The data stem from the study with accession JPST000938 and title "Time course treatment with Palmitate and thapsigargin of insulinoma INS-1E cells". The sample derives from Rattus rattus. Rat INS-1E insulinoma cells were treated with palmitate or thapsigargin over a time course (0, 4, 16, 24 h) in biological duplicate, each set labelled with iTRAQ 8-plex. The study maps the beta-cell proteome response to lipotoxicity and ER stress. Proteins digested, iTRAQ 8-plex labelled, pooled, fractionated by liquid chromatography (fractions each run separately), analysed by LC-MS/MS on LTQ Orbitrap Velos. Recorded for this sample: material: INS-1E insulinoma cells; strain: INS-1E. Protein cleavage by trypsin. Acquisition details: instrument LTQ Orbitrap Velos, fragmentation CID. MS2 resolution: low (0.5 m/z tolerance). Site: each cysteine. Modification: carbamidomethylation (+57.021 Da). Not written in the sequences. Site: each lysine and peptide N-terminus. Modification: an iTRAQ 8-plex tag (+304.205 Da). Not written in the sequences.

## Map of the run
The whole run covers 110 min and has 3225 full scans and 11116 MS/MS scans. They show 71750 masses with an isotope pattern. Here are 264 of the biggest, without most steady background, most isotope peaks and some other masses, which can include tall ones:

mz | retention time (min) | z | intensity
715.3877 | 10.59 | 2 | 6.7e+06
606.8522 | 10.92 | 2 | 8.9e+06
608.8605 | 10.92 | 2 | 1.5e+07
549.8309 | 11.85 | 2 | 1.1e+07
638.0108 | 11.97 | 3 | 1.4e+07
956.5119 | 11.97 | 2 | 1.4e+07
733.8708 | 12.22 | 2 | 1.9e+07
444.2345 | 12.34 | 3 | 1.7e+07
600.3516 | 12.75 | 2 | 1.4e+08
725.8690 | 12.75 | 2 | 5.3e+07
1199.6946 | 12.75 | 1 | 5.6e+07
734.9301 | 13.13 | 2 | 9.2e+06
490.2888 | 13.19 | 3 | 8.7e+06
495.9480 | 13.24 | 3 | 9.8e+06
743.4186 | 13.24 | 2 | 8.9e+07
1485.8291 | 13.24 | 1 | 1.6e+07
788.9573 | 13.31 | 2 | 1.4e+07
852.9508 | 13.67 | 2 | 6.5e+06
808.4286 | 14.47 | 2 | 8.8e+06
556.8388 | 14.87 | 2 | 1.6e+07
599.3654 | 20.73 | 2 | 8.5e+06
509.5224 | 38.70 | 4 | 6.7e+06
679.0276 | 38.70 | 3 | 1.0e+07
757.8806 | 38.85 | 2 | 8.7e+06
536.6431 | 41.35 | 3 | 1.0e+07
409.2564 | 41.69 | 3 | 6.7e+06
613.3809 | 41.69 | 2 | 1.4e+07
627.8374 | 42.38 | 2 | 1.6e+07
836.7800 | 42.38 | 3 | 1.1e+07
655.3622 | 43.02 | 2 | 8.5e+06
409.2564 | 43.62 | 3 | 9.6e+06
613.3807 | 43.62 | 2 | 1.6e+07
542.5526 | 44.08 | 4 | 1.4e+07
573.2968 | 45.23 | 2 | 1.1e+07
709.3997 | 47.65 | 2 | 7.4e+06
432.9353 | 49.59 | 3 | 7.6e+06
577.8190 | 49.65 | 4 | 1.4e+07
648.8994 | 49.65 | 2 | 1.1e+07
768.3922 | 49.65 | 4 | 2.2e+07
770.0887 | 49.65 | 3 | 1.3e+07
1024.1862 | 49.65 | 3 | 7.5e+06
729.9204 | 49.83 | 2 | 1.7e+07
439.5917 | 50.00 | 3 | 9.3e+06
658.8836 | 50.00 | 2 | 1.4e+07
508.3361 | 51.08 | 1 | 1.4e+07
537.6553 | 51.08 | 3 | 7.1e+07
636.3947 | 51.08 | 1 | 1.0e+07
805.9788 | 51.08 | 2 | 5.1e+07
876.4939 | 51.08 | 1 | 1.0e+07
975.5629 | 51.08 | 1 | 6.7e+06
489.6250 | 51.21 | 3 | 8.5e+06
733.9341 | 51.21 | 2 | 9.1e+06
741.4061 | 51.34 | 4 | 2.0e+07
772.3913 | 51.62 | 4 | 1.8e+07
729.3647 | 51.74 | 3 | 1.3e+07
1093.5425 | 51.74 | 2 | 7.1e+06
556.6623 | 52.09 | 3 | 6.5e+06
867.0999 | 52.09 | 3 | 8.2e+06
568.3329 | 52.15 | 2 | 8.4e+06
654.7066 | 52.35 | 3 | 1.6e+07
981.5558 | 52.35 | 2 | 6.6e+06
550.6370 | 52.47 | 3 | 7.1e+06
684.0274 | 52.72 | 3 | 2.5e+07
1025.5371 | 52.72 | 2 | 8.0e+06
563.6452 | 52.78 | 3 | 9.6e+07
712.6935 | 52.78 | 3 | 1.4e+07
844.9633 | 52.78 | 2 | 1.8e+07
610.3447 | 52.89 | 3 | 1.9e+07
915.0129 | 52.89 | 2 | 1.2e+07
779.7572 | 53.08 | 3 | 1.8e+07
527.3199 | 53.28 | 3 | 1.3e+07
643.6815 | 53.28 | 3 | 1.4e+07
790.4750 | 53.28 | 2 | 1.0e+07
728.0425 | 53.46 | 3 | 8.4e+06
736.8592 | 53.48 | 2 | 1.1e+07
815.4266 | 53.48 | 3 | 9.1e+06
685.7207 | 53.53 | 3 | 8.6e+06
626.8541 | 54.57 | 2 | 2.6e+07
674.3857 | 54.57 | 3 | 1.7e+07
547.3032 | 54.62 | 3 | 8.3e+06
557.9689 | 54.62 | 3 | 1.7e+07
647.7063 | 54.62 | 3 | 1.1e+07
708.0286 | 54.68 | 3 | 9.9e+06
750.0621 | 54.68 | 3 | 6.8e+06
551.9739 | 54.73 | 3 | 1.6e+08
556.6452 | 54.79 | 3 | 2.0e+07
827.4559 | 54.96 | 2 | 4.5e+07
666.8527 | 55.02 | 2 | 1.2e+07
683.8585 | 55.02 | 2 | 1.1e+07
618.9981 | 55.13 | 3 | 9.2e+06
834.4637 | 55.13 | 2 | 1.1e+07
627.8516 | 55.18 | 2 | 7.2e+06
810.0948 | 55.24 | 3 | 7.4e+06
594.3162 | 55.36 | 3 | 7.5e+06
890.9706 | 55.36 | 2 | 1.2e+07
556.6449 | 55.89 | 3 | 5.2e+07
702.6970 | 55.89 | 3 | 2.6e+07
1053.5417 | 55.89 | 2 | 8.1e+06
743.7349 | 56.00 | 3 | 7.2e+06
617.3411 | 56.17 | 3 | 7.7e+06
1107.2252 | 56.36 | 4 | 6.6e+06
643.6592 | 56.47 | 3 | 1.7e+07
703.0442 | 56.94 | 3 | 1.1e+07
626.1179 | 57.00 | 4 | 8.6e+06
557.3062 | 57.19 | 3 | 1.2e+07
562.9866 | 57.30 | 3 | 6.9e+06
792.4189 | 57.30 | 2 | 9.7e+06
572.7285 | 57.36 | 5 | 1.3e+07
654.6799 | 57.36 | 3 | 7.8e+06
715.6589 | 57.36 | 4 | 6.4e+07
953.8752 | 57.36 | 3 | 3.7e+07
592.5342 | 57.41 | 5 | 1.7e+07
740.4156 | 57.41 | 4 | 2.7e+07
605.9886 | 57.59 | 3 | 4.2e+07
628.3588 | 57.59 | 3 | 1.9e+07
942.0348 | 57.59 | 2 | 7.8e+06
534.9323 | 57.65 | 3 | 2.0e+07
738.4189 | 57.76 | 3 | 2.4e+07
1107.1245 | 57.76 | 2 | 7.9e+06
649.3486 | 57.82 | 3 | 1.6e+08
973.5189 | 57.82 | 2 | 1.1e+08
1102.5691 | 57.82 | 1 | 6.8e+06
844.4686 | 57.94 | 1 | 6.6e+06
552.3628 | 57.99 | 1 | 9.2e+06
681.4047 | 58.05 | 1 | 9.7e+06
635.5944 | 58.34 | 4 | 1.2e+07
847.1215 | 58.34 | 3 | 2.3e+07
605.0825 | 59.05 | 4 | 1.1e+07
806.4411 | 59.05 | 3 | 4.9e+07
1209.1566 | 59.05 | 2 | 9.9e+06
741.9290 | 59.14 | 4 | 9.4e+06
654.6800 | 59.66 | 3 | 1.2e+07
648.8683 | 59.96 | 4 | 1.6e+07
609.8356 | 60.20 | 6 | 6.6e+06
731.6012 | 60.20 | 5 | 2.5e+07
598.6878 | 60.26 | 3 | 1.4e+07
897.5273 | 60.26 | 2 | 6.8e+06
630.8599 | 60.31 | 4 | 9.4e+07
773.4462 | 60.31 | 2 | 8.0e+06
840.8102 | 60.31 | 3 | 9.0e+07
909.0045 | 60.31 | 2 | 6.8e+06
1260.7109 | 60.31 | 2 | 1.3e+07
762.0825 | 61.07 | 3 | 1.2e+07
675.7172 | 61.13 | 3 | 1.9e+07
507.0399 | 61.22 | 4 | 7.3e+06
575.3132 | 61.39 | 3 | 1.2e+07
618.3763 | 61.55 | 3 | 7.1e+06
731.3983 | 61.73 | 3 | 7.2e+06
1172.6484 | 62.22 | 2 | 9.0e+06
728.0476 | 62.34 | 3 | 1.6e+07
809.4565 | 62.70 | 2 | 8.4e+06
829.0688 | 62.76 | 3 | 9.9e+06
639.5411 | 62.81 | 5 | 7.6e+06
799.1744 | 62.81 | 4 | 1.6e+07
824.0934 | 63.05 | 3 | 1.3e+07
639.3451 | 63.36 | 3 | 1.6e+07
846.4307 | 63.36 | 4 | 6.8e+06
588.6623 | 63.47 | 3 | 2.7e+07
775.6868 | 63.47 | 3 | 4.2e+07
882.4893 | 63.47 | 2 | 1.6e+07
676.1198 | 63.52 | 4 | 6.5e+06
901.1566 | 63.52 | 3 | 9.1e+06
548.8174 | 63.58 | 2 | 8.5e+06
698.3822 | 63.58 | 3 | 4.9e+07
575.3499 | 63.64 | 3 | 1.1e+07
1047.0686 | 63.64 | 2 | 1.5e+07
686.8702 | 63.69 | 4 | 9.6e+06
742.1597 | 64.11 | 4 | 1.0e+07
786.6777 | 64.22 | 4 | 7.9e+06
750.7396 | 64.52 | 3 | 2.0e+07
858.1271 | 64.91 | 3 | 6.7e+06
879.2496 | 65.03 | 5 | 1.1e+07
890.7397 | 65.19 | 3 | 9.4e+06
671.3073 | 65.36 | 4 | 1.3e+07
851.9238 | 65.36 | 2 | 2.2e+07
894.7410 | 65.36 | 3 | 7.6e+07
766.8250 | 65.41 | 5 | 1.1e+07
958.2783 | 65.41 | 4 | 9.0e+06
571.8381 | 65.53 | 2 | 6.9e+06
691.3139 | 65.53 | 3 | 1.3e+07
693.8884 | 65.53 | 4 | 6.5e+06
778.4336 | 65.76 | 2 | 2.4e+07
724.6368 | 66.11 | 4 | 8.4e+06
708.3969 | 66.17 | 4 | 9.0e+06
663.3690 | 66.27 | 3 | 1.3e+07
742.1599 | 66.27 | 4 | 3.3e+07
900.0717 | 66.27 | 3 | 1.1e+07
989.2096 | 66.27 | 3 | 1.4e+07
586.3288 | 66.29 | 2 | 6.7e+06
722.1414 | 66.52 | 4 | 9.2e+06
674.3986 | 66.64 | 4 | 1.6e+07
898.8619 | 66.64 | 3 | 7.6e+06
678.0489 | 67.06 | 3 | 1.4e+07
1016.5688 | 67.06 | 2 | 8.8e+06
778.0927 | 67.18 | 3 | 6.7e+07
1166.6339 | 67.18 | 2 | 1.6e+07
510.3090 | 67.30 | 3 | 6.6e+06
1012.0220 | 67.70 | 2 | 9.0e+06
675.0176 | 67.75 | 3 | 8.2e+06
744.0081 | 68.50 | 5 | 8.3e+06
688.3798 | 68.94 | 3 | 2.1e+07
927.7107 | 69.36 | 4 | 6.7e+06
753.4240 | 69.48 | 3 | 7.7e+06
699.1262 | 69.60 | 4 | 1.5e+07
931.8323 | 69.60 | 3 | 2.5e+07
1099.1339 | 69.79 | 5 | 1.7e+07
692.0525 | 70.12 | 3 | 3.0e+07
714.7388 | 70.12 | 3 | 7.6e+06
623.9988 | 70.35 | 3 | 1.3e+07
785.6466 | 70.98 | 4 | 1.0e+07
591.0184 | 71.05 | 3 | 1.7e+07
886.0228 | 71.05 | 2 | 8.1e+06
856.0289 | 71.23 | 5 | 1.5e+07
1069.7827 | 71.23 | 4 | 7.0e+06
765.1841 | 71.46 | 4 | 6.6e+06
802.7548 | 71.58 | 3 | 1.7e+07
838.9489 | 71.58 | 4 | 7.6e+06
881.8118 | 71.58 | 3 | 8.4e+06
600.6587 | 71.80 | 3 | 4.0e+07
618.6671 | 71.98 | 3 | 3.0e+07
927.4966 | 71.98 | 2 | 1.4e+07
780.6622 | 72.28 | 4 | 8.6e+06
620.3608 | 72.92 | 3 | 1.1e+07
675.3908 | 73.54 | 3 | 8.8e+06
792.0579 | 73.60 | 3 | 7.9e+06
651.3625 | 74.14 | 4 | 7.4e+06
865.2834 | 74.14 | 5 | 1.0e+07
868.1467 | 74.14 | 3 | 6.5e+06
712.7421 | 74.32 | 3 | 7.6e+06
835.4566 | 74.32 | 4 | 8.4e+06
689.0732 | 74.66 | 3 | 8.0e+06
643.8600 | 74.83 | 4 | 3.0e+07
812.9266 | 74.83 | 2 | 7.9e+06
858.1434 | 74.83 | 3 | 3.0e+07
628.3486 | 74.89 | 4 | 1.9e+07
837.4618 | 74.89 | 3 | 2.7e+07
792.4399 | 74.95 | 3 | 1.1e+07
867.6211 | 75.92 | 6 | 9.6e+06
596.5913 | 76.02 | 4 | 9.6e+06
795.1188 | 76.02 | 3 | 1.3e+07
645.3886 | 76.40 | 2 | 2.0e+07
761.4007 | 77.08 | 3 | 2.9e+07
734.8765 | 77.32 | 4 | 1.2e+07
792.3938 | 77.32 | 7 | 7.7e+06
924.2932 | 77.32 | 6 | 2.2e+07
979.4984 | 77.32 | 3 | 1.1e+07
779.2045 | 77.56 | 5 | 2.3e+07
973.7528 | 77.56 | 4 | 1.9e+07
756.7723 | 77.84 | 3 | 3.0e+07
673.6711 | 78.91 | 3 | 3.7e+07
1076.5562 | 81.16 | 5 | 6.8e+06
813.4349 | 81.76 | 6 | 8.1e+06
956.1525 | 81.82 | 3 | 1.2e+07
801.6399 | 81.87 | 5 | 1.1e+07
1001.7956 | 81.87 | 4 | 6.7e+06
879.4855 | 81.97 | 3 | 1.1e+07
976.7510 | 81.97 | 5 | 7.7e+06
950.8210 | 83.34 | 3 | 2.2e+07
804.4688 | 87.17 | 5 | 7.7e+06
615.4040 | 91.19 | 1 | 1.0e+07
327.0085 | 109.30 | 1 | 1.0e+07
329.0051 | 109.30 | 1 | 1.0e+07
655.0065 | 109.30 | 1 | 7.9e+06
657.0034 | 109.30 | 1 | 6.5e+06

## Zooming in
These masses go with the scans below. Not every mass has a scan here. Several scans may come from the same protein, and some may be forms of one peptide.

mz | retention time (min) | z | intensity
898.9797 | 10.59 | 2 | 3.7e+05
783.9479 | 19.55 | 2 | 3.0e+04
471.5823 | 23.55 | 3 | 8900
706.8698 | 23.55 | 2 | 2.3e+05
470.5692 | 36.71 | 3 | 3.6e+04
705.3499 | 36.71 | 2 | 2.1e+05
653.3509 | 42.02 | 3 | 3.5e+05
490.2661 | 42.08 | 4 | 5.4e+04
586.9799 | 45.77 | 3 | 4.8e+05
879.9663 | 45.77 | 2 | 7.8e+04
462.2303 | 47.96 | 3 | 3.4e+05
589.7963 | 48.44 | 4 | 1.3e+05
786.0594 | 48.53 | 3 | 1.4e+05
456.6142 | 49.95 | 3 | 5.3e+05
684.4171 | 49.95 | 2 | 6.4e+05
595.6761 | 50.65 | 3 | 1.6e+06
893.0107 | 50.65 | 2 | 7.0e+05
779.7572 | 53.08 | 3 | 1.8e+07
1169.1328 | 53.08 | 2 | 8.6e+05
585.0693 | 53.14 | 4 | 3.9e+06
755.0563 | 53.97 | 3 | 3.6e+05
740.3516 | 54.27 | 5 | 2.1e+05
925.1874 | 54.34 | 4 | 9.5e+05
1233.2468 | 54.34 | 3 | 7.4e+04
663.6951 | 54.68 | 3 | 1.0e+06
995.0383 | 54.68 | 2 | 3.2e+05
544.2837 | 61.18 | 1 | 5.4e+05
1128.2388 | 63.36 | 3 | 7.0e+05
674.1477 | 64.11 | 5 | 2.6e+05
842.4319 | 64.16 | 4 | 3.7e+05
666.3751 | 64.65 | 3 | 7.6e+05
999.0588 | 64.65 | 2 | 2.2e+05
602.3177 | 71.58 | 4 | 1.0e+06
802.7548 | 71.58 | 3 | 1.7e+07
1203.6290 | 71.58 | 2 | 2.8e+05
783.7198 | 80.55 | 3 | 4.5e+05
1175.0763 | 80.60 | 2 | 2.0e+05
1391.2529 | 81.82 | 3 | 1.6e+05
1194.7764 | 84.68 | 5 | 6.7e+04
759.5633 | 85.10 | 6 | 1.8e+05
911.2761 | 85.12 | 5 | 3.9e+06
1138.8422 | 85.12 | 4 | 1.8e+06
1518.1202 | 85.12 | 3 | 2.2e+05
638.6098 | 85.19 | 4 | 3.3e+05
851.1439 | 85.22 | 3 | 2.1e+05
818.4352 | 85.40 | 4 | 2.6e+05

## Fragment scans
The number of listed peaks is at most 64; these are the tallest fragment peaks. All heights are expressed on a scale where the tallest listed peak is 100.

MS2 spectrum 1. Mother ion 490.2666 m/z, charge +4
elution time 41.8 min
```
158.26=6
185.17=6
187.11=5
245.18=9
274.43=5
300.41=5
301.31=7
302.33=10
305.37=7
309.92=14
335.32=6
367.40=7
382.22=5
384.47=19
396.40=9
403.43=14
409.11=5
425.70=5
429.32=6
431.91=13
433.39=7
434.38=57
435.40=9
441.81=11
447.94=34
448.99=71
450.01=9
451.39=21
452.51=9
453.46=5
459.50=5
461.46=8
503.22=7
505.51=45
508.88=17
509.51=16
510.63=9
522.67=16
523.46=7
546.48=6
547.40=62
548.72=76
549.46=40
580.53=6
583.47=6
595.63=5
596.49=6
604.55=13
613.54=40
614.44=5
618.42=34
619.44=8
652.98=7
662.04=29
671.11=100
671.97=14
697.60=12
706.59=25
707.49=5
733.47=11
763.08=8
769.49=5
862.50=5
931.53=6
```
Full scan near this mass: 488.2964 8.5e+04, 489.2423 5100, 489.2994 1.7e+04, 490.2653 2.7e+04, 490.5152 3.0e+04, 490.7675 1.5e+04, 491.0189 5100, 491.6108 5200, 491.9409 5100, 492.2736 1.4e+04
Top candidate: ELADESLEKCR (confidence 99%)
From: Propionate--CoA ligase (Acss2, A0A8I6GJ11, Rattus norvegicus)
Annotated peaks:
309.92,b3++
335.32,y2+
384.47,y3++
431.91,b5++
434.38,b1+
435.40,b1+ M+1
447.94,y8+++
448.99,y4++
505.51,y5++
547.40,b2+
548.72,y6++
596.49,b8++
604.55,y7-H2O++
613.54,y7++
618.42,b3+
619.44,b3+ M+1
662.04,y8-H2O++
671.11,y8++
697.60,y9-H2O++
706.59,y9++
733.47,b4+
763.08,y10++
862.50,b5+
931.53,b6-H2O+

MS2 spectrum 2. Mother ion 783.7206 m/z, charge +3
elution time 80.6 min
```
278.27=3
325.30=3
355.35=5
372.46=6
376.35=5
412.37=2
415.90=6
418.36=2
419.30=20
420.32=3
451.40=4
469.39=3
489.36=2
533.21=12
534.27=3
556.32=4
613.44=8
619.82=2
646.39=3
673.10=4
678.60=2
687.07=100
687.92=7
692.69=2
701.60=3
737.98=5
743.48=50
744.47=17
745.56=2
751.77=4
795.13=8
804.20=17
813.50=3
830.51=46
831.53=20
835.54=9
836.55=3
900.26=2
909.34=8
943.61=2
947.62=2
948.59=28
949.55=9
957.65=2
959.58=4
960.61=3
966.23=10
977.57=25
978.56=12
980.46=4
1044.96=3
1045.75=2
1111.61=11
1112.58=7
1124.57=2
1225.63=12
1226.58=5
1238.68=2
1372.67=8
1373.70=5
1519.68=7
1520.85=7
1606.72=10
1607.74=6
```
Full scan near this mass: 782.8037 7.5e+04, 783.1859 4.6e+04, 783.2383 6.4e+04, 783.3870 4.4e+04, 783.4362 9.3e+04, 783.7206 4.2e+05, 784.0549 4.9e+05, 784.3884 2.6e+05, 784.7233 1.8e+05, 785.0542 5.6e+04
Top candidate: ATENDIYNFFSPLNPM(ox)R (confidence 99%)
From: Heterogeneous nuclear ribonucleoprotein H2 (Hnrnph2, Q6AY09, Rattus norvegicus)
Annotated peaks:
372.46,y6++
376.35,b1+
415.90,y7++
419.30,y3+
420.32,y3+ M+1
489.36,y8++
533.21,y4+
534.27,y4+ M+1
613.44,b8++
619.82,y10++
646.39,y5+
687.07,b9++
701.60,y11++
743.48,y6+
744.47,y6+ M+1
795.13,b11-H2O++
804.20,b11++
813.50,y7-NH3+
830.51,y7+
831.53,y7+ M+1
835.54,b5+
836.55,b5+ M+1
948.59,b6+
949.55,b6+ M+1
959.58,y8-H2O+
966.23,b14++
977.57,y8+
978.56,y8+ M+1
1111.61,b7+
1112.58,b7+ M+1
1124.57,y9+
1225.63,b8+
1226.58,b8+ M+1
1238.68,y10+
1372.67,b9+
1373.70,b9+ M+1
1519.68,b10+
1520.85,b10+ M+1
1606.72,b11+
1607.74,b11+ M+1

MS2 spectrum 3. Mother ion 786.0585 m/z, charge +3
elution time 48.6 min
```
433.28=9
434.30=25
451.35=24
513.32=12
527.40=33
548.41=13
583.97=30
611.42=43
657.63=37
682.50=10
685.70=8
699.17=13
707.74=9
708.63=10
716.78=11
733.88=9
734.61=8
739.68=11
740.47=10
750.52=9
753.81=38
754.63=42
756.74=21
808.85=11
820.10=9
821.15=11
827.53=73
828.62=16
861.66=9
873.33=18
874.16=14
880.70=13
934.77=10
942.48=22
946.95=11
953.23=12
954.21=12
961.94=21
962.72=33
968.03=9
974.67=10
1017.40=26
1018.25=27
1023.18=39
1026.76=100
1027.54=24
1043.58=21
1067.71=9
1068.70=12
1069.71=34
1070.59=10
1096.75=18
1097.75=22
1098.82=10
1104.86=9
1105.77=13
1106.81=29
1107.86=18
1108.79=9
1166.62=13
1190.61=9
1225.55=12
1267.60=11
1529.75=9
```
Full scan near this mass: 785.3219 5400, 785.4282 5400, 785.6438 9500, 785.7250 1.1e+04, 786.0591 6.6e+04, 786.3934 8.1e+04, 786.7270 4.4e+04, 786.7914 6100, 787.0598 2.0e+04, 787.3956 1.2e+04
Top candidate: EYGRNELFTDSECK (confidence 99%)
From: Malonyl-CoA decarboxylase, mitochondrial (Mlycd, Q920F5, Rattus norvegicus)
Annotated peaks:
434.30,b1+
451.35,y1+
527.40,b6++
583.97,b7++
611.42,y2+
657.63,b8++
716.78,y9++
740.47,y3+
808.85,b11++
827.53,y4+
828.62,y4+ M+1
873.33,b12++
880.70,y12++
942.48,y5+
961.94,y13++
1043.58,y6+
1166.62,b7+
1190.61,y7+
1529.75,b10+ or y10-NH3+

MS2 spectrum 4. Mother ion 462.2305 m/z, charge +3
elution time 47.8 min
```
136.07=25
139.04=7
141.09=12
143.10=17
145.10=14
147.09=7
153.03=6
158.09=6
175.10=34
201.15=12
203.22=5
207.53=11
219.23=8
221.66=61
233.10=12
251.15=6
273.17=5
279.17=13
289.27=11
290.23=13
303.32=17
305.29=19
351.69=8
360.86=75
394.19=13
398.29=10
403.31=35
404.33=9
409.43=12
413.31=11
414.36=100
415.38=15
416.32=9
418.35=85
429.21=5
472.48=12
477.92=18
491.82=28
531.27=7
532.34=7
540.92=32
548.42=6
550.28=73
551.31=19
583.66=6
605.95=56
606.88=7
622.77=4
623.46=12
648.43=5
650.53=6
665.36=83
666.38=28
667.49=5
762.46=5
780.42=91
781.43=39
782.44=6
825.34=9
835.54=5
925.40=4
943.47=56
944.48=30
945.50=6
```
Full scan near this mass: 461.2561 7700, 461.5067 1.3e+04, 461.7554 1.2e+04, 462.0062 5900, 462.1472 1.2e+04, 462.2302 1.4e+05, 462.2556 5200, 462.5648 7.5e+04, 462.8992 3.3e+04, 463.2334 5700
Top candidate: HYDDFLDR (confidence 99%)
From: DNA polymerase lambda (Poll, Q5RKI3, Rattus norvegicus)
Annotated peaks:
136.07,imm Y
158.09,y1-NH3+
175.10,y1+
221.66,b1++
273.17,y2-NH3+
290.23,y2+
303.32,b2++
360.86,b3++
403.31,y3+
404.33,y3+ M+1
409.43,b4-H2O++
414.36,a1+
418.35,b4++
472.48,y7++
491.82,b5++
548.42,b6++
550.28,y4+
551.31,y4+ M+1
605.95,b7++
648.43,y5-NH3+
665.36,y5+
666.38,y5+ M+1
762.46,y6-H2O+
780.42,y6+
781.43,y6+ M+1
835.54,b4+
925.40,y7-H2O+
943.47,y7+
944.48,y7+ M+1

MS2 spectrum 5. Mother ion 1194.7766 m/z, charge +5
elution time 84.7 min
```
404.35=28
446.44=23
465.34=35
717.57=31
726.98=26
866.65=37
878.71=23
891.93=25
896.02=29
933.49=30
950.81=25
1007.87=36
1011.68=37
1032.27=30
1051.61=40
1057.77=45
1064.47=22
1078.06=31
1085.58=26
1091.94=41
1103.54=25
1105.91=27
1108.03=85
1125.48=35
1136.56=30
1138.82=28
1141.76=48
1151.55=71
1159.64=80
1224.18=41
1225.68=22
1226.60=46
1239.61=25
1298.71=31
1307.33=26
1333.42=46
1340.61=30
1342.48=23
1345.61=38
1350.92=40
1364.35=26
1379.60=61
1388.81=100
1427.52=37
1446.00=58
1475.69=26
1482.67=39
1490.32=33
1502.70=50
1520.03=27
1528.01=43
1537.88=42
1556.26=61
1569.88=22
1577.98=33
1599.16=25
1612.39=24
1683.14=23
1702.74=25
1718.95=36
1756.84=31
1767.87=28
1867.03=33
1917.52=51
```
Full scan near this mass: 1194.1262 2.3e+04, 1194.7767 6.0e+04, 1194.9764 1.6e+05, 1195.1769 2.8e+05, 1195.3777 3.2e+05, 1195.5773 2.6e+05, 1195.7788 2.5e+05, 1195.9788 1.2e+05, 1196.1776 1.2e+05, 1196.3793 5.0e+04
Top candidate: unknown

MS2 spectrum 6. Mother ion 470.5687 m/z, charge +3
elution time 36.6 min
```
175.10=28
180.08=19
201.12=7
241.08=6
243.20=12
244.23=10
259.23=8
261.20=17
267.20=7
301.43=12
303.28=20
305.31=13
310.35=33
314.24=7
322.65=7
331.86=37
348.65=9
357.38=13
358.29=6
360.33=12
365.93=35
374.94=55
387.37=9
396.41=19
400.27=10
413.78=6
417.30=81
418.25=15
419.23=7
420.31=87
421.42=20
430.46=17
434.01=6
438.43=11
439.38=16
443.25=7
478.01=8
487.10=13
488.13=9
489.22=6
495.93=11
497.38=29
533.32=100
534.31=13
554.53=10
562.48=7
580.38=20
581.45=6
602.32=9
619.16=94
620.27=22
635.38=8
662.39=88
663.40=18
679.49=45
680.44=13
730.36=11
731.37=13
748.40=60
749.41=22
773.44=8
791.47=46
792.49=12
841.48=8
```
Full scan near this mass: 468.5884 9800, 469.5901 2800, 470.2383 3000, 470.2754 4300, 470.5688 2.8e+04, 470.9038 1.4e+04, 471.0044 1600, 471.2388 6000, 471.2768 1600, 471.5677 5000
Top candidate: DLEEW(ox)NQR (confidence 90%)
From: Clathrin light chain B (Cltb, P08082, Rattus norvegicus)
Annotated peaks:
175.10,y1+
267.20,b2++
303.28,y2+
310.35,y4++
374.94,y5++
387.37,b4-H2O++
396.41,b4++
400.27,y3-NH3+
417.30,y3+
418.25,y3+ M+1
420.31,b1+
421.42,b1+ M+1
439.38,y6++
495.93,y7++
497.38,b5++
533.32,b2+
534.31,b2+ M+1
554.53,b6++
602.32,y4-NH3+
662.39,b3+
663.40,b3+ M+1
731.37,y5-NH3+
748.40,y5+
749.41,y5+ M+1
773.44,b4-H2O+
791.47,b4+
792.49,b4+ M+1

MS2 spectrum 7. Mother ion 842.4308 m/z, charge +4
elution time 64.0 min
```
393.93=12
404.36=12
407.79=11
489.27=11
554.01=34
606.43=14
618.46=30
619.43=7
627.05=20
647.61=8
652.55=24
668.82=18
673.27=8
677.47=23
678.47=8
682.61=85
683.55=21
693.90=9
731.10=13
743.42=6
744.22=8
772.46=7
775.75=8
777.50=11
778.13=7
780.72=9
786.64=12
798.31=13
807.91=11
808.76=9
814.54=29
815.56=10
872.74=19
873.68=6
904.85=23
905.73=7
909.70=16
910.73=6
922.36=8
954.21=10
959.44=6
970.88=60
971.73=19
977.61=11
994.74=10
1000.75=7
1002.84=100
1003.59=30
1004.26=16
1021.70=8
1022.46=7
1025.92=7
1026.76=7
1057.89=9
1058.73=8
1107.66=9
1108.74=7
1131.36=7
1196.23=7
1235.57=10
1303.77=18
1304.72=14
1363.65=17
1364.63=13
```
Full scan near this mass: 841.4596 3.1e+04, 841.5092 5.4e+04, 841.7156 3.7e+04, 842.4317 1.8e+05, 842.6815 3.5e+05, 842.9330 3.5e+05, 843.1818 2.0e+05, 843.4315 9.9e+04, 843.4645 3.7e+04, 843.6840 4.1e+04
Top candidate: VW(ox)AHYEEQPVEEVM(ox)PVLEEKER (confidence 85%)
From: Staphylococcal nuclease domain-containing protein 1 (Snd1, Q66X93, Rattus norvegicus)
Annotated peaks:
404.36,b1+
407.79,b4++
554.01,b6++
606.43,b2+
618.46,b7++
652.55,y8++
668.82,y14+++
677.47,b3+
678.47,b3+ M+1
682.61,b8++
731.10,b9++
775.75,y10++
780.72,b10++
814.54,b4+
815.56,b4+ M+1
904.85,y12++
909.70,b12++
954.21,y13++
977.61,b5+
994.74,y5+
1002.84,y14++
1107.66,y6+
1108.74,y6+ M+1
1131.36,y16++
1235.57,b7+
1303.77,y8+
1304.72,y8+ M+1
1363.65,b8+
1364.63,b8+ M+1

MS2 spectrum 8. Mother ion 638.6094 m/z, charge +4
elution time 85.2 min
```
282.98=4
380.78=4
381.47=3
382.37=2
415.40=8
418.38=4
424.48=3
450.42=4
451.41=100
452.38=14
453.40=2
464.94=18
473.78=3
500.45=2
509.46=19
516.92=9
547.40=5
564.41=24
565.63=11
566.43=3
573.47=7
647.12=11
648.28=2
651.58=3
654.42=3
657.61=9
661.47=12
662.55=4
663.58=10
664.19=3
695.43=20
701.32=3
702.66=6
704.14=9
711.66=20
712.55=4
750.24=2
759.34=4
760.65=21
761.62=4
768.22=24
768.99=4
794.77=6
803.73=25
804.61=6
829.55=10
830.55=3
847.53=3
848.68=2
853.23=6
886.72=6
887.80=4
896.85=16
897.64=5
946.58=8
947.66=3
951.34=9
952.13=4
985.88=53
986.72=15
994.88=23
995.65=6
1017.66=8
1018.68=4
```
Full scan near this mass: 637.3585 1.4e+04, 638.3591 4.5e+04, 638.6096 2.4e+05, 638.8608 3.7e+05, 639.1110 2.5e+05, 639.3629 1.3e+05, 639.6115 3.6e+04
Top candidate: LENVSVALEFLDHESIK (confidence 99%)
From: Filamin B (Flnb, A0A0G2JXT8, Rattus norvegicus)
Annotated peaks:
418.38,b1+
451.41,y1+
452.38,y1+ M+1
509.46,b7++
516.92,y6++
564.41,y2+
647.12,y8++
651.58,y3+
661.47,b3+
662.55,b3+ M+1
704.14,b10++
711.66,y9++
760.65,b11++ or b4+
768.22,y10++
803.73,y11++
829.55,b5-H2O+
847.53,b5+
848.68,b5+ M+1
853.23,y12++
886.72,b13++
896.85,y13++
946.58,b6+
947.66,b6+ M+1
951.34,b14++
985.88,b15-H2O++
994.88,b15++
1017.66,b7+
1018.68,b7+ M+1

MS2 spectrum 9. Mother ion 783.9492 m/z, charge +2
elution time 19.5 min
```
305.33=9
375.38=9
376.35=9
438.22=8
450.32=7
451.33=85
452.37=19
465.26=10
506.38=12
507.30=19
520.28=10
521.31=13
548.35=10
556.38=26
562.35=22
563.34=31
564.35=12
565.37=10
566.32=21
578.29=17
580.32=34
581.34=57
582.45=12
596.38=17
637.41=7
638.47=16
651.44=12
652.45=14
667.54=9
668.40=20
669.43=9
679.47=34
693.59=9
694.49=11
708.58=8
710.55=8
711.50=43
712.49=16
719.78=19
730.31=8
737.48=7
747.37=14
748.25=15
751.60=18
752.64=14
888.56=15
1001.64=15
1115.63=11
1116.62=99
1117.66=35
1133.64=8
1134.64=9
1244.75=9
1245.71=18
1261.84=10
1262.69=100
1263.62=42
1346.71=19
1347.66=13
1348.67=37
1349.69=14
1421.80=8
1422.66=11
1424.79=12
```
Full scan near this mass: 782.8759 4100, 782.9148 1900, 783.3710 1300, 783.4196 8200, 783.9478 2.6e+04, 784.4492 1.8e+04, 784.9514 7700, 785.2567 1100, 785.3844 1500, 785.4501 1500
Top candidate: unknown

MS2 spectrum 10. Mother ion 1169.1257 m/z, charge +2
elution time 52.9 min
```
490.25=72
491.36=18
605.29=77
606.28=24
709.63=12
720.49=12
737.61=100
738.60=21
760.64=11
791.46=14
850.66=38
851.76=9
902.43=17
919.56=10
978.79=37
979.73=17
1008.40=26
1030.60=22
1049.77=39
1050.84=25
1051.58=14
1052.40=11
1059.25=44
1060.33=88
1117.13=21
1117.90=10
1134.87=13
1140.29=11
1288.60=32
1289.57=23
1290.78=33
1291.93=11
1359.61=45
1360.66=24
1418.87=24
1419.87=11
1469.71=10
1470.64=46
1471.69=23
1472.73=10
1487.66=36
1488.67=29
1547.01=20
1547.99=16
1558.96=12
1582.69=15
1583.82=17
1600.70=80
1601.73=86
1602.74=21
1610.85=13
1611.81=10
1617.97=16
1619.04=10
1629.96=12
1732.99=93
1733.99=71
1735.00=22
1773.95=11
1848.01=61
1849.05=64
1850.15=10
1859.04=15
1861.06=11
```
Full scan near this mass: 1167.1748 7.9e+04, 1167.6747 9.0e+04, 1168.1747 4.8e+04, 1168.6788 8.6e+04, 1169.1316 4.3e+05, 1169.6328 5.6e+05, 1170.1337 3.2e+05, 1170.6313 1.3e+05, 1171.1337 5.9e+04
Top candidate: KIQALQQQADDAEDR (confidence 90%)
From: Tropomyosin alpha-4 chain (Tpm4, P09495, Rattus norvegicus)
Annotated peaks:
490.25,y4+
491.36,y4+ M+1
605.29,y5+
606.28,y5+ M+1
709.63,a1+
737.61,b1+
738.60,b1+ M+1
791.46,y7+
850.66,b2+
851.76,b2+ M+1
902.43,y8-NH3+
978.79,b3+
979.73,b3+ M+1
1049.77,b4+
1050.84,b4+ M+1
1134.87,a5+
1288.60,y11+
1289.57,y11+ M+1
1290.78,b6+
1291.93,b6+ M+1
1359.61,y12+
1360.66,y12+ M+1
1418.87,b7+
1419.87,b7+ M+1
1469.71,y13-H2O+
1470.64,y13-NH3+
1471.69,y13-NH3+ M+1
1487.66,y13+
1488.67,y13+ M+1
1547.01,b8+
1547.99,b8+ M+1
1583.82,y14-NH3+
1600.70,y14+
1601.73,y14+ M+1
1617.97,b9+
1619.04,b9+ M+1
1732.99,b10+
1733.99,b10+ M+1
1848.01,b11+
1849.05,b11+ M+1

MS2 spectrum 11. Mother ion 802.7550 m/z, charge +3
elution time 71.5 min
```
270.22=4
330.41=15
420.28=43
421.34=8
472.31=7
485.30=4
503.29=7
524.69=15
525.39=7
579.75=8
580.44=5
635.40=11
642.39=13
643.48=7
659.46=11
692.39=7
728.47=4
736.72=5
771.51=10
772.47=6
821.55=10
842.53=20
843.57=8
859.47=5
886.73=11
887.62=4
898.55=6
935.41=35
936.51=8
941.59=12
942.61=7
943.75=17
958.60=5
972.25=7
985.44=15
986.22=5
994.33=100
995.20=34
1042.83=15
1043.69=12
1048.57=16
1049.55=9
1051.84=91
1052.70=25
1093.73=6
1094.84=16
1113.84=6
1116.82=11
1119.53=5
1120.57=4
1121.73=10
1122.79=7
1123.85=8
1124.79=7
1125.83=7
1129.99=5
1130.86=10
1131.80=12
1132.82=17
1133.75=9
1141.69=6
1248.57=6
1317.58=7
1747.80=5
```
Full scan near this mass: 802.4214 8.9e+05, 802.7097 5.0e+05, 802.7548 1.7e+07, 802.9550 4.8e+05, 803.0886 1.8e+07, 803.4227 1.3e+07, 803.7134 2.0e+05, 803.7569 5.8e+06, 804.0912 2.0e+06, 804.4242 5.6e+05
Top candidate: DTNGENIAESLVAEGLASRR (confidence 99%)
From: Staphylococcal nuclease domain-containing protein 1 (Snd1, Q66X93, Rattus norvegicus)
Annotated peaks:
330.41,y6++
420.28,b1+
421.34,b1+ M+1
472.31,y4-NH3+
503.29,b2-H2O+
579.75,y11++
635.40,b3+
642.39,y6-NH3+
643.48,y6-NH3+ M+1
659.46,y6+
692.39,b4+
736.72,y14++
771.51,y7-NH3+
772.47,y7-NH3+ M+1
821.55,b5+
842.53,y8-NH3+
843.57,y8-NH3+ M+1
859.47,y8+
886.73,y17++
935.41,b6+
936.51,b6+ M+1
941.59,y9-NH3+
942.61,y9-NH3+ M+1
943.75,y18++
958.60,y9+
994.33,y19++
1048.57,b7+
1049.55,b7+ M+1
1116.82,b19++
1119.53,b8+
1120.57,b8+ M+1
1141.69,y11-NH3+
1248.57,b9+
1317.58,b10-H2O+
1747.80,b14+

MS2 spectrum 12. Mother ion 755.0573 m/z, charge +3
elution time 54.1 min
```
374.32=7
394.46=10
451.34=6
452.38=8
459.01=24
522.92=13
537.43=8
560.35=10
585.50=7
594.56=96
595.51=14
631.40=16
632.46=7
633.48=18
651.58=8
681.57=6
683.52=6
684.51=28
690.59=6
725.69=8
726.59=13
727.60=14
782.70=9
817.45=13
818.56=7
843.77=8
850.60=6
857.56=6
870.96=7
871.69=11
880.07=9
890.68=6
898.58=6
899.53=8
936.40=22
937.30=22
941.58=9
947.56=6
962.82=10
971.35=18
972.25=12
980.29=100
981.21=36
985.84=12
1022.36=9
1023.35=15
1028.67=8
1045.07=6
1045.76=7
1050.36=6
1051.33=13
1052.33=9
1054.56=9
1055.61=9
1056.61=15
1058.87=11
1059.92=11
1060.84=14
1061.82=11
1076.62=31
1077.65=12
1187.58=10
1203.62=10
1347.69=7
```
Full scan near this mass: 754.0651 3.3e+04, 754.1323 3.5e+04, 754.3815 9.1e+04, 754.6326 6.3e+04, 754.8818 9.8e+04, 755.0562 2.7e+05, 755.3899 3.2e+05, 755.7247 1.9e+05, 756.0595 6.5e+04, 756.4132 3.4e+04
Top candidate: SLQEQADAAEERAGSLQR (confidence 99%)
From: a variant or close relative of Tropomyosin alpha-4 chain (Tpm4, P09495, Rattus norvegicus)
Annotated peaks:
394.46,y7++
459.01,y8++ or y13+++
560.35,y5+
585.50,y11-H2O++
594.56,y11++
631.40,y6+
632.46,y6+ M+1
633.48,b3+
870.96,y16-H2O++
880.07,y16++
890.68,b5+
898.58,y8-H2O+
899.53,y8-NH3+
936.40,y17++
1045.07,b17++
1076.62,b7+
1077.65,b7+ M+1
1187.58,y11+
1347.69,b10+

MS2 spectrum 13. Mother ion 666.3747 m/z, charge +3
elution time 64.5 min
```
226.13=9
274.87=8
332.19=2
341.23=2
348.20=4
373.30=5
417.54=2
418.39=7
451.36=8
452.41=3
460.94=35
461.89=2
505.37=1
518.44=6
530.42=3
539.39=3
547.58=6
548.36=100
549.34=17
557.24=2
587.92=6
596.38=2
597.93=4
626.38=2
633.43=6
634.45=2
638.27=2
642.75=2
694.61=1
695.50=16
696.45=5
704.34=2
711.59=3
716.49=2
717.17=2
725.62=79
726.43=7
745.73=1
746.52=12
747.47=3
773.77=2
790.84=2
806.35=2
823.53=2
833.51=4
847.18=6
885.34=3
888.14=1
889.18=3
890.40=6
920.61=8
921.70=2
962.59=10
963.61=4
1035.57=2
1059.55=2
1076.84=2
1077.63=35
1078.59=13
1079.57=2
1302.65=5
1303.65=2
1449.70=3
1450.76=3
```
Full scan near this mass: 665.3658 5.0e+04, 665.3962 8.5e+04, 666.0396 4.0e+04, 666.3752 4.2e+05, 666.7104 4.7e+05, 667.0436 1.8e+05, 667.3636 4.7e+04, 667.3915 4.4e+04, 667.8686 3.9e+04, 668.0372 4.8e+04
Top candidate: LSGALSEDPQFPK (confidence 99%)
From: Sulfhydryl oxidase 1 (Qsox1, Q6IUU3, Rattus norvegicus)
Annotated peaks:
226.13,y1++
274.87,y2++
418.39,b1+
451.36,y1+
452.41,y1+ M+1
460.94,y5++
505.37,b2+
518.44,y6++
539.39,b8++
548.36,y2+
549.34,y2+ M+1
587.92,b9++
633.43,b4+
634.45,b4+ M+1
695.50,y3+
696.45,y3+ M+1
716.49,b11-H2O++
725.62,b11++
746.52,b5+
747.47,b5+ M+1
823.53,y4+
833.51,b6+
920.61,y5+
921.70,y5+ M+1
962.59,b7+
963.61,b7+ M+1
1035.57,y6+
1077.63,b8+
1078.59,b8+ M+1
1302.65,b10+
1303.65,b10+ M+1
1449.70,b11+
1450.76,b11+ M+1

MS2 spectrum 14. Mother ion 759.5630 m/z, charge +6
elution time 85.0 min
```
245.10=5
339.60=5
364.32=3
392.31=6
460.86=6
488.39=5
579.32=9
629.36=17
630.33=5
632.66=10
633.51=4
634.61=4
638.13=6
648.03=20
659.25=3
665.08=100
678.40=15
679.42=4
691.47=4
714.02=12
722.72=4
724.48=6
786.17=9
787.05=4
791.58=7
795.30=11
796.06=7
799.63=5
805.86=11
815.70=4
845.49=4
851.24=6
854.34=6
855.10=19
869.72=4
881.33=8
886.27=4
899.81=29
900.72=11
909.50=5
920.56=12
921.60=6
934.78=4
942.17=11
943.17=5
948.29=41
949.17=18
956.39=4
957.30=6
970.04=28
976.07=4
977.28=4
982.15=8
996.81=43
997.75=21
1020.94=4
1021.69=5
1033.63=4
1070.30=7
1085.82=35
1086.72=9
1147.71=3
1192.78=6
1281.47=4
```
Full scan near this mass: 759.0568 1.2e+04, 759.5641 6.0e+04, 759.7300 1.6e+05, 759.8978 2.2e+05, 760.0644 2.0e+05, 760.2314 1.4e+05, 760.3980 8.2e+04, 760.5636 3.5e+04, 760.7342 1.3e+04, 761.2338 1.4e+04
Top candidate: NCVIELNFGQKEEPFFPPPEEFVFIHAVPVEER (confidence 99%)
From: Heterogeneous nuclear ribonucleoprotein U-like protein 2 (Hnrnpul2, A6HZV0, Rattus norvegicus)
Annotated peaks:
579.32,b2+
629.36,y5+
630.33,y5+ M+1
632.66,y16+++
648.03,b8++
665.08,y17+++
678.40,b3+
679.42,b3+ M+1
714.02,y18+++
791.58,b4+
795.30,y20+++
799.63,y7+
881.33,y22+++
899.81,y15++
920.56,b5+
921.60,b5+ M+1
948.29,y16++
996.81,y17++
1033.63,b6+
1070.30,y18++
1085.82,b13++
1147.71,b7+
1281.47,b16++

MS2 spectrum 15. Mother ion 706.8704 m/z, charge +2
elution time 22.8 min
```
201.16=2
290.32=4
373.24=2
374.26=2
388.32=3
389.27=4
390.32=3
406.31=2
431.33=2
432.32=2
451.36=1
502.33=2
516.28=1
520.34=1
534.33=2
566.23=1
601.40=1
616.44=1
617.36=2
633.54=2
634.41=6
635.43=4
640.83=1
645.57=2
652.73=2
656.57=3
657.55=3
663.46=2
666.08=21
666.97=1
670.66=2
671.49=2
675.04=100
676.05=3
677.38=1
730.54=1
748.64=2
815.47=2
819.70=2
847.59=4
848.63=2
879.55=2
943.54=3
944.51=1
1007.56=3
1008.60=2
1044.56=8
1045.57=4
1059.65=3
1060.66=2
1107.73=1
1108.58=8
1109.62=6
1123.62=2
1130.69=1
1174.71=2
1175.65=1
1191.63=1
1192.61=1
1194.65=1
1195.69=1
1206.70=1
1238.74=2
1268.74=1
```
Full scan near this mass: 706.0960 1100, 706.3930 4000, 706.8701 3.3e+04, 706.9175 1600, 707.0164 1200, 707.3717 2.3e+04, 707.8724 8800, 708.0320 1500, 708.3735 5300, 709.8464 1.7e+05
Top candidate: TQTLVM(ox)EDR (confidence 90%)
From: Metabotropic glycine receptor (Gpr158, D4A6L0, Rattus norvegicus)
Annotated peaks:
290.32,y2+
406.31,b1+
534.33,b2+
748.64,b4+
847.59,b5+
848.63,b5+ M+1
1007.56,y8+
1008.60,y8+ M+1
1238.74,b8+

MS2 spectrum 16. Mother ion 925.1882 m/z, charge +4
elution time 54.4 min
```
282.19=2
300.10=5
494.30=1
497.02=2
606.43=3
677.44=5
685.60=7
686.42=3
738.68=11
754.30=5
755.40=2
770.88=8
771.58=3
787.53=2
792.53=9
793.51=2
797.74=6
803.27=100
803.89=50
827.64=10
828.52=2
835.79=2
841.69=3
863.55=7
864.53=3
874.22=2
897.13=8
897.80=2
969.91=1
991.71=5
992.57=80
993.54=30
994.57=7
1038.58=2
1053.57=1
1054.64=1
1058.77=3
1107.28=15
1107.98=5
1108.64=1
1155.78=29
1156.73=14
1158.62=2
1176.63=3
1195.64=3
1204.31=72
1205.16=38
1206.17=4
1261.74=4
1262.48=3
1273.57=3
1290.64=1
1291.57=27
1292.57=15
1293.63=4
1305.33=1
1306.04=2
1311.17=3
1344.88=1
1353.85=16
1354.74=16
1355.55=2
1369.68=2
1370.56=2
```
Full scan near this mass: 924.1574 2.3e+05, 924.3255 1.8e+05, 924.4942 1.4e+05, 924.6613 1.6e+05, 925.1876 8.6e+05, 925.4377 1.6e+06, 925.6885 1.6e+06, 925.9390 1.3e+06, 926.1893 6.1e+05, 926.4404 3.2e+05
Top candidate: STLADAEPSDPPPPYSDFHPNNQESTLSHSR (confidence 99%)
From: Abraxas 2, BRISC complex subunit (Abraxas2, D4A415, Rattus norvegicus)
Annotated peaks:
606.43,b3+
677.44,b4+
685.60,y12++
738.68,y19+++
792.53,b5+
793.51,b5+ M+1
803.27,y21+++
827.64,y14++
863.55,b6+
864.53,b6+ M+1
992.57,b7+
993.54,b7+ M+1
1058.77,y18++
1107.28,y19++
1155.78,y20++
1176.63,b9+
1204.31,y21++
1273.57,b10-H2O+
1291.57,b10+
1292.57,b10+ M+1
1353.85,y24++
1369.68,y12+
1370.56,y12+ M+1

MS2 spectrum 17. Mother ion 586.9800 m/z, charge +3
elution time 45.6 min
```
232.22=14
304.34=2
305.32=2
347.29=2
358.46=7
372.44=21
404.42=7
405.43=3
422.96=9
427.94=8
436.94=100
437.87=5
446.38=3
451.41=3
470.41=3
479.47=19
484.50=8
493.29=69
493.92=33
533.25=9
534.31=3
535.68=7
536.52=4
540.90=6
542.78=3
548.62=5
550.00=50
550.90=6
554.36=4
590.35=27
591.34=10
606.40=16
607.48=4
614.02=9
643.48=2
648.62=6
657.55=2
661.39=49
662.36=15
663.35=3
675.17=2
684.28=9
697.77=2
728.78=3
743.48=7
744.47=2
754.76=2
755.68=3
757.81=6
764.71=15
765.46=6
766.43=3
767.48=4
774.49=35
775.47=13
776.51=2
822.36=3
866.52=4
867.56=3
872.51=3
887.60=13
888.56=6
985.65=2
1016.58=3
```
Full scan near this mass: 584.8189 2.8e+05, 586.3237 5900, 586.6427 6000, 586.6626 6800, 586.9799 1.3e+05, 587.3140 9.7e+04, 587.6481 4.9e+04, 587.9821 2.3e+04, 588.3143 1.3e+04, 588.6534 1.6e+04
Top candidate: VSDHEILAGSVDGR (confidence 99%)
From: WD repeat domain-containing protein 83 (Wdr83, Q5BLX8, Rattus norvegicus)
Annotated peaks:
232.22,y2+
347.29,y3+
372.44,b4++
404.42,b1+
427.94,b5-H2O++
436.94,b5++
446.38,y4+
493.29,b6++
533.25,y5+
534.31,y5+ M+1
550.00,b7++
590.35,y6+
591.34,y6+ M+1
606.40,b3+
607.48,b3+ M+1
614.02,b9++
661.39,y7+
662.36,y7+ M+1
743.48,b4+
744.47,b4+ M+1
764.71,b12++
774.49,y8+
775.47,y8+ M+1
872.51,b5+
887.60,y9+
888.56,y9+ M+1
985.65,b6+
1016.58,y10+

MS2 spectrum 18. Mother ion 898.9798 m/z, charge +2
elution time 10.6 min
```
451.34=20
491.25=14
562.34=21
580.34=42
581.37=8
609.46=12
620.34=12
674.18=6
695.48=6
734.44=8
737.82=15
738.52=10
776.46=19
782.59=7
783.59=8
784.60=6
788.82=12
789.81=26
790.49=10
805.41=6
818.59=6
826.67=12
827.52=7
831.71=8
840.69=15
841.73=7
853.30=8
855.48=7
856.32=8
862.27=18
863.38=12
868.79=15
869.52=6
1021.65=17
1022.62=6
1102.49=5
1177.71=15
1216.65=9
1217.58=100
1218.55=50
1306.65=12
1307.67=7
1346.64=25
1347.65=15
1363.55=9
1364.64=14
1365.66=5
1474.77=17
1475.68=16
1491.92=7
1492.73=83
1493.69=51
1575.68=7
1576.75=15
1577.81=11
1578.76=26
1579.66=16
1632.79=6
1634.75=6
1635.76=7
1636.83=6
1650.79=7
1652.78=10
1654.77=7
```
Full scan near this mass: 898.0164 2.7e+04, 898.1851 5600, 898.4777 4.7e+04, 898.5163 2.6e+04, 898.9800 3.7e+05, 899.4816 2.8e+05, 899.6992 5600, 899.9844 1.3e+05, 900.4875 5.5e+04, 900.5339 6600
Top candidate: no confident match

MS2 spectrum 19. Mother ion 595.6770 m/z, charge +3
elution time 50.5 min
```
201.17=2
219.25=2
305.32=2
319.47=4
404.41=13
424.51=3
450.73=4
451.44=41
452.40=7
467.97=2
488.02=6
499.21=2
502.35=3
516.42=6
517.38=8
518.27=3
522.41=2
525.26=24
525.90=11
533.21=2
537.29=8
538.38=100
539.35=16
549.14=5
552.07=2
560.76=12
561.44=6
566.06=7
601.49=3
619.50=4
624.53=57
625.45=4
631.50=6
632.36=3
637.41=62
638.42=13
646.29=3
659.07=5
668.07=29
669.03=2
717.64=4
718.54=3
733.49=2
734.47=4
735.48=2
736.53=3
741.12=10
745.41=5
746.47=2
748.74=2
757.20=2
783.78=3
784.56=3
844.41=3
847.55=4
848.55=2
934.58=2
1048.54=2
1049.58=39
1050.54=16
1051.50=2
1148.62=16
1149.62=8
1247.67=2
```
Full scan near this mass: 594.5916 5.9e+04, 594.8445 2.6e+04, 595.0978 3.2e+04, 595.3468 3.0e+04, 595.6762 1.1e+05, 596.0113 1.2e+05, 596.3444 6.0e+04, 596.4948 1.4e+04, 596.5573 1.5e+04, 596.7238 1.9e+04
Top candidate: VLNSESDVVSK (confidence 99%)
From: Sulfhydryl oxidase 1 (Qsox1, Q6IUU3, Rattus norvegicus)
Annotated peaks:
404.41,b1+
451.44,y1+
452.40,y1+ M+1
467.97,b6++
517.38,b2+
518.27,b2+ M+1
525.26,b7++
538.38,y2+
539.35,y2+ M+1
619.50,y3-H2O+
624.53,b9++
631.50,b3+
632.36,b3+ M+1
637.41,y3+
638.42,y3+ M+1
668.07,b10++
736.53,y4+
847.55,b5+
848.55,b5+ M+1
934.58,b6+
1049.58,b7+
1050.54,b7+ M+1
1148.62,b8+
1149.62,b8+ M+1
1247.67,b9+

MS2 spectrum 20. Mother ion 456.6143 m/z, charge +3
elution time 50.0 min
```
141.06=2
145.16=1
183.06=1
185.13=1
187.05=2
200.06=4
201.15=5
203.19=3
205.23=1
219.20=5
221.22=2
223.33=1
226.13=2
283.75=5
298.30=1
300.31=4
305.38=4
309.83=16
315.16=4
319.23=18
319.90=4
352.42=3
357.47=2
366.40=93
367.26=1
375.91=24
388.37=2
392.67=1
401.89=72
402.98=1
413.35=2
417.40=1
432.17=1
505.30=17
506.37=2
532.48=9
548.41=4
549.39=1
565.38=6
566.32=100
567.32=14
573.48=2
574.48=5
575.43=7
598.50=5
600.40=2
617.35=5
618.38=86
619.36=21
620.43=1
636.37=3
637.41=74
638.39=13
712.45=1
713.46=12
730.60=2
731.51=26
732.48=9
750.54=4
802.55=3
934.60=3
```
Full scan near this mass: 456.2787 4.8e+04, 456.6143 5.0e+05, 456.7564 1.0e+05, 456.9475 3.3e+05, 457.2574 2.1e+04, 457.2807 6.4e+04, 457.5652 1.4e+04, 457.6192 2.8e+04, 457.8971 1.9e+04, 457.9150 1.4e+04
Top candidate: AEIIADK (confidence 99%)
From: Heterogeneous nuclear ribonucleoprotein A0 (Hnrnpa0, A0ABK0LU98, Rattus norvegicus)
Annotated peaks:
283.75,y2++
309.83,b3++
319.23,y3++
366.40,b4++
375.91,y4++
401.89,b5++
505.30,b2+
506.37,b2+ M+1
548.41,y2-H2O+
549.39,y2-H2O+ M+1
566.32,y2+
567.32,y2+ M+1
618.38,b3+
637.41,y3+
638.39,y3+ M+1
713.46,b4-H2O+
731.51,b4+
732.48,b4+ M+1
750.54,y4+
802.55,b5+

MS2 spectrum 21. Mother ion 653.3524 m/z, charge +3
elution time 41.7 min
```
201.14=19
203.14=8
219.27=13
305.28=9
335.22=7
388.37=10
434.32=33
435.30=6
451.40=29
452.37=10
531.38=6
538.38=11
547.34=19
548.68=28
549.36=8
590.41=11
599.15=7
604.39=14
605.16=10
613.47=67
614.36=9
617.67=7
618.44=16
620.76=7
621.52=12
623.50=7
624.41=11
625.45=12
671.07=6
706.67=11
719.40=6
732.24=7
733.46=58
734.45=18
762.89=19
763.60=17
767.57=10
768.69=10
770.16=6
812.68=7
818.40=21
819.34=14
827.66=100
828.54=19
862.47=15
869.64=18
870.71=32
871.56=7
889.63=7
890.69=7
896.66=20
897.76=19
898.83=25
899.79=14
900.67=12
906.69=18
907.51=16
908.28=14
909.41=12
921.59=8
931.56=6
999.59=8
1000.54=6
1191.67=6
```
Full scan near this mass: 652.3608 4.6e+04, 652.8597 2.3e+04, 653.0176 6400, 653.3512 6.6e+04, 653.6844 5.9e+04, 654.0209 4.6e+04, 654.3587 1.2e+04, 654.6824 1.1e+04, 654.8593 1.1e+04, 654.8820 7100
The same neutral mass as scan 1, at another charge and at about the same time. Shared peaks include that scan's b3+, b4+, b5+, y2+, y7++, y8++, y9++ and y10++.
Top candidate: ELADESLEKCR (confidence 99%)
From: Propionate--CoA ligase (Acss2, A0A8I6GJ11, Rattus norvegicus)
Annotated peaks:
335.22,y2+
434.32,b1+
435.30,b1+ M+1
547.34,b2+
590.41,a3+
604.39,y7-H2O++
613.47,y7++
618.44,b3+
671.07,y8++
706.67,y9++
733.46,b4+
734.45,b4+ M+1
762.89,y10++
767.57,y3+
812.68,b9++
862.47,b5+
896.66,y4+
931.56,b6-H2O+
1191.67,b8+

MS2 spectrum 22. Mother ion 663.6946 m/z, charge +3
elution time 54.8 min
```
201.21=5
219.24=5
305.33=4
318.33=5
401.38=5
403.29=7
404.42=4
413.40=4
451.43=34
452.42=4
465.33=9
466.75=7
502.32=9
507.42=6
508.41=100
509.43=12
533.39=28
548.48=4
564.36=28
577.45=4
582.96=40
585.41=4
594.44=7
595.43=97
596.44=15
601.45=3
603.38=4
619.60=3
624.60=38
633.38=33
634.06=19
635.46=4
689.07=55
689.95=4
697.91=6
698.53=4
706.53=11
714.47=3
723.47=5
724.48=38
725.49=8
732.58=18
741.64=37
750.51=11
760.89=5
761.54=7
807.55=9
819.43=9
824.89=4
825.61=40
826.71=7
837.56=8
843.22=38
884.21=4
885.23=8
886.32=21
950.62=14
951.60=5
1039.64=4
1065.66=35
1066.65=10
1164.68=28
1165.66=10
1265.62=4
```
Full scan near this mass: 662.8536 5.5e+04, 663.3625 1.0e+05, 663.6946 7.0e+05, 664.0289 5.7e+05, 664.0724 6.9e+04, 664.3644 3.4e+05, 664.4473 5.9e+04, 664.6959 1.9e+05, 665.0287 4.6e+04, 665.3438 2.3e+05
Top candidate: CVVSSLDVTESGK (confidence 99%)
From: Protein RRP5 homolog (Pdcd11, D3ZNI3, Rattus norvegicus)
Annotated peaks:
413.40,y5++
451.43,y1+
452.42,y1+ M+1
465.33,b1+
508.41,y2+
509.43,y2+ M+1
533.39,b7++
564.36,b2+
582.96,b8++
595.43,y3+
596.44,y3+ M+1
624.60,b9-H2O++
633.38,b9++
635.46,a3+
689.07,b10-H2O++
697.91,b10++
706.53,y4-H2O+
724.48,y4+
725.49,y4+ M+1
732.58,b11-H2O++ or b4-H2O+
741.64,b11++
750.51,b4+
807.55,y5-H2O+
819.43,b5-H2O+
825.61,y5+
826.71,y5+ M+1
837.56,b5+
950.62,b6+
951.60,b6+ M+1
1039.64,y7+
1065.66,b7+
1066.65,b7+ M+1
1164.68,b8+
1165.66,b8+ M+1
1265.62,b9+

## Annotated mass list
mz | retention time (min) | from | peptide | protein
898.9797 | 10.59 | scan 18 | not assigned | -
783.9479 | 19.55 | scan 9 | not assigned | -
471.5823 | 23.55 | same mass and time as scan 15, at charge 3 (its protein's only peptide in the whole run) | TQTLVM(ox)EDR | Gpr158 (rests on one peptide)
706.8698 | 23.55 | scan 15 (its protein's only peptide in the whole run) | TQTLVM(ox)EDR | Gpr158 (rests on one peptide)
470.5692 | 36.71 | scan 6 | DLEEW(ox)NQR | Cltb
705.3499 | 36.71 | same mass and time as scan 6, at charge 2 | DLEEW(ox)NQR | Cltb
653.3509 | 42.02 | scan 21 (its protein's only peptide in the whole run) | ELADESLEKCR | Acss2 (rests on one peptide)
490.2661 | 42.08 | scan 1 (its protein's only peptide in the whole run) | ELADESLEKCR | Acss2 (rests on one peptide)
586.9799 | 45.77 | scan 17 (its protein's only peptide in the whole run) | VSDHEILAGSVDGR | Wdr83 (rests on one peptide)
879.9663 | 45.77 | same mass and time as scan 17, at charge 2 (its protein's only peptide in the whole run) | VSDHEILAGSVDGR | Wdr83 (rests on one peptide)
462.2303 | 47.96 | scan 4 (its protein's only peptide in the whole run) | HYDDFLDR | Poll (rests on one peptide)
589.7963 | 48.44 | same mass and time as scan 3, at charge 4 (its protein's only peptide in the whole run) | EYGRNELFTDSECK | Mlycd (rests on one peptide)
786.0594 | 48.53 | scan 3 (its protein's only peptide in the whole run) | EYGRNELFTDSECK | Mlycd (rests on one peptide)
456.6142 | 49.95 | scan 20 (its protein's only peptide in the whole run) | AEIIADK | Hnrnpa0 (rests on one peptide)
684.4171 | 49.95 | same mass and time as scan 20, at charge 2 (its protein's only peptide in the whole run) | AEIIADK | Hnrnpa0 (rests on one peptide)
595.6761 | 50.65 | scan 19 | VLNSESDVVSK | Qsox1
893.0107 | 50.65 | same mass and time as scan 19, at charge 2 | VLNSESDVVSK | Qsox1
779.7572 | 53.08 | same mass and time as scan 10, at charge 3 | KIQALQQQADDAEDR | Tpm4
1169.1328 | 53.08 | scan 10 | KIQALQQQADDAEDR | Tpm4
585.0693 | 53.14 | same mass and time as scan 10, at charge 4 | KIQALQQQADDAEDR | Tpm4
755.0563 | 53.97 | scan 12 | SLQEQADAAEERAGSLQR | a variant or close relative of Tpm4
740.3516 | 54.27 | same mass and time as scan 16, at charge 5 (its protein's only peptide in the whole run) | STLADAEPSDPPPPYSDFHPNNQESTLSHSR | Abraxas2 (rests on one peptide)
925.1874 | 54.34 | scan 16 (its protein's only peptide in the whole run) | STLADAEPSDPPPPYSDFHPNNQESTLSHSR | Abraxas2 (rests on one peptide)
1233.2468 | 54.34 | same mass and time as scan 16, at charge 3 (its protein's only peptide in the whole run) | STLADAEPSDPPPPYSDFHPNNQESTLSHSR | Abraxas2 (rests on one peptide)
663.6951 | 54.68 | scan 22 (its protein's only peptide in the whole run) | CVVSSLDVTESGK | Pdcd11 (rests on one peptide)
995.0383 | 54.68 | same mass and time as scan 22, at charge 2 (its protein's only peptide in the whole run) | CVVSSLDVTESGK | Pdcd11 (rests on one peptide)
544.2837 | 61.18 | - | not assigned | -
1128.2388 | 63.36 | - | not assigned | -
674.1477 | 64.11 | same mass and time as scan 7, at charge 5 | VW(ox)AHYEEQPVEEVM(ox)PVLEEKER | Snd1
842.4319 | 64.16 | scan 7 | VW(ox)AHYEEQPVEEVM(ox)PVLEEKER | Snd1
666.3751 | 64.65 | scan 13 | LSGALSEDPQFPK | Qsox1
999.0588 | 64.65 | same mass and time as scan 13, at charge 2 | LSGALSEDPQFPK | Qsox1
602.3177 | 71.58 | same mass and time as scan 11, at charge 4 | DTNGENIAESLVAEGLASRR | Snd1
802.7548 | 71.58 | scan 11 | DTNGENIAESLVAEGLASRR | Snd1
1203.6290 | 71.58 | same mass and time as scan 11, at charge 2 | DTNGENIAESLVAEGLASRR | Snd1
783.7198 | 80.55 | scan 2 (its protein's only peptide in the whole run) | ATENDIYNFFSPLNPM(ox)R | Hnrnph2 (rests on one peptide)
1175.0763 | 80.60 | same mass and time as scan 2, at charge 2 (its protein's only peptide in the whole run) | ATENDIYNFFSPLNPM(ox)R | Hnrnph2 (rests on one peptide)
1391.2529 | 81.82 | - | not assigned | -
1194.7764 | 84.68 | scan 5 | not assigned | -
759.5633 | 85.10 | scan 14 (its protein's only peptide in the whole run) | NCVIELNFGQKEEPFFPPPEEFVFIHAVPVEER | Hnrnpul2 (rests on one peptide)
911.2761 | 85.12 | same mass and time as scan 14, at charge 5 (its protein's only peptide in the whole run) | NCVIELNFGQKEEPFFPPPEEFVFIHAVPVEER | Hnrnpul2 (rests on one peptide)
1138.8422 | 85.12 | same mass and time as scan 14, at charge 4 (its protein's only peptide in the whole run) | NCVIELNFGQKEEPFFPPPEEFVFIHAVPVEER | Hnrnpul2 (rests on one peptide)
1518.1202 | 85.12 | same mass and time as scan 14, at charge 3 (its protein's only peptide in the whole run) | NCVIELNFGQKEEPFFPPPEEFVFIHAVPVEER | Hnrnpul2 (rests on one peptide)
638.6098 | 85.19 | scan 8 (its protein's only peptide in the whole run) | LENVSVALEFLDHESIK | Flnb (rests on one peptide)
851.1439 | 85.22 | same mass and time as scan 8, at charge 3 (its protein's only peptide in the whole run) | LENVSVALEFLDHESIK | Flnb (rests on one peptide)
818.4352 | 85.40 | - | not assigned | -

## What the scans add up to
- Scans 7 and 11: 2 peptides of Staphylococcal nuclease domain-containing protein 1 (Snd1, Q66X93, Rattus norvegicus). These scans cover residues 116-135 and 656-677 of its 909 residues.
- Scans 10 and 12: 2 peptides of Tropomyosin alpha-4 chain (Tpm4, P09495, Rattus norvegicus) or of its close relatives.
- Scans 13 and 19: 2 peptides of Sulfhydryl oxidase 1 (Qsox1, Q6IUU3, Rattus norvegicus). These scans cover residues 221-231 and 491-503 of its 750 residues.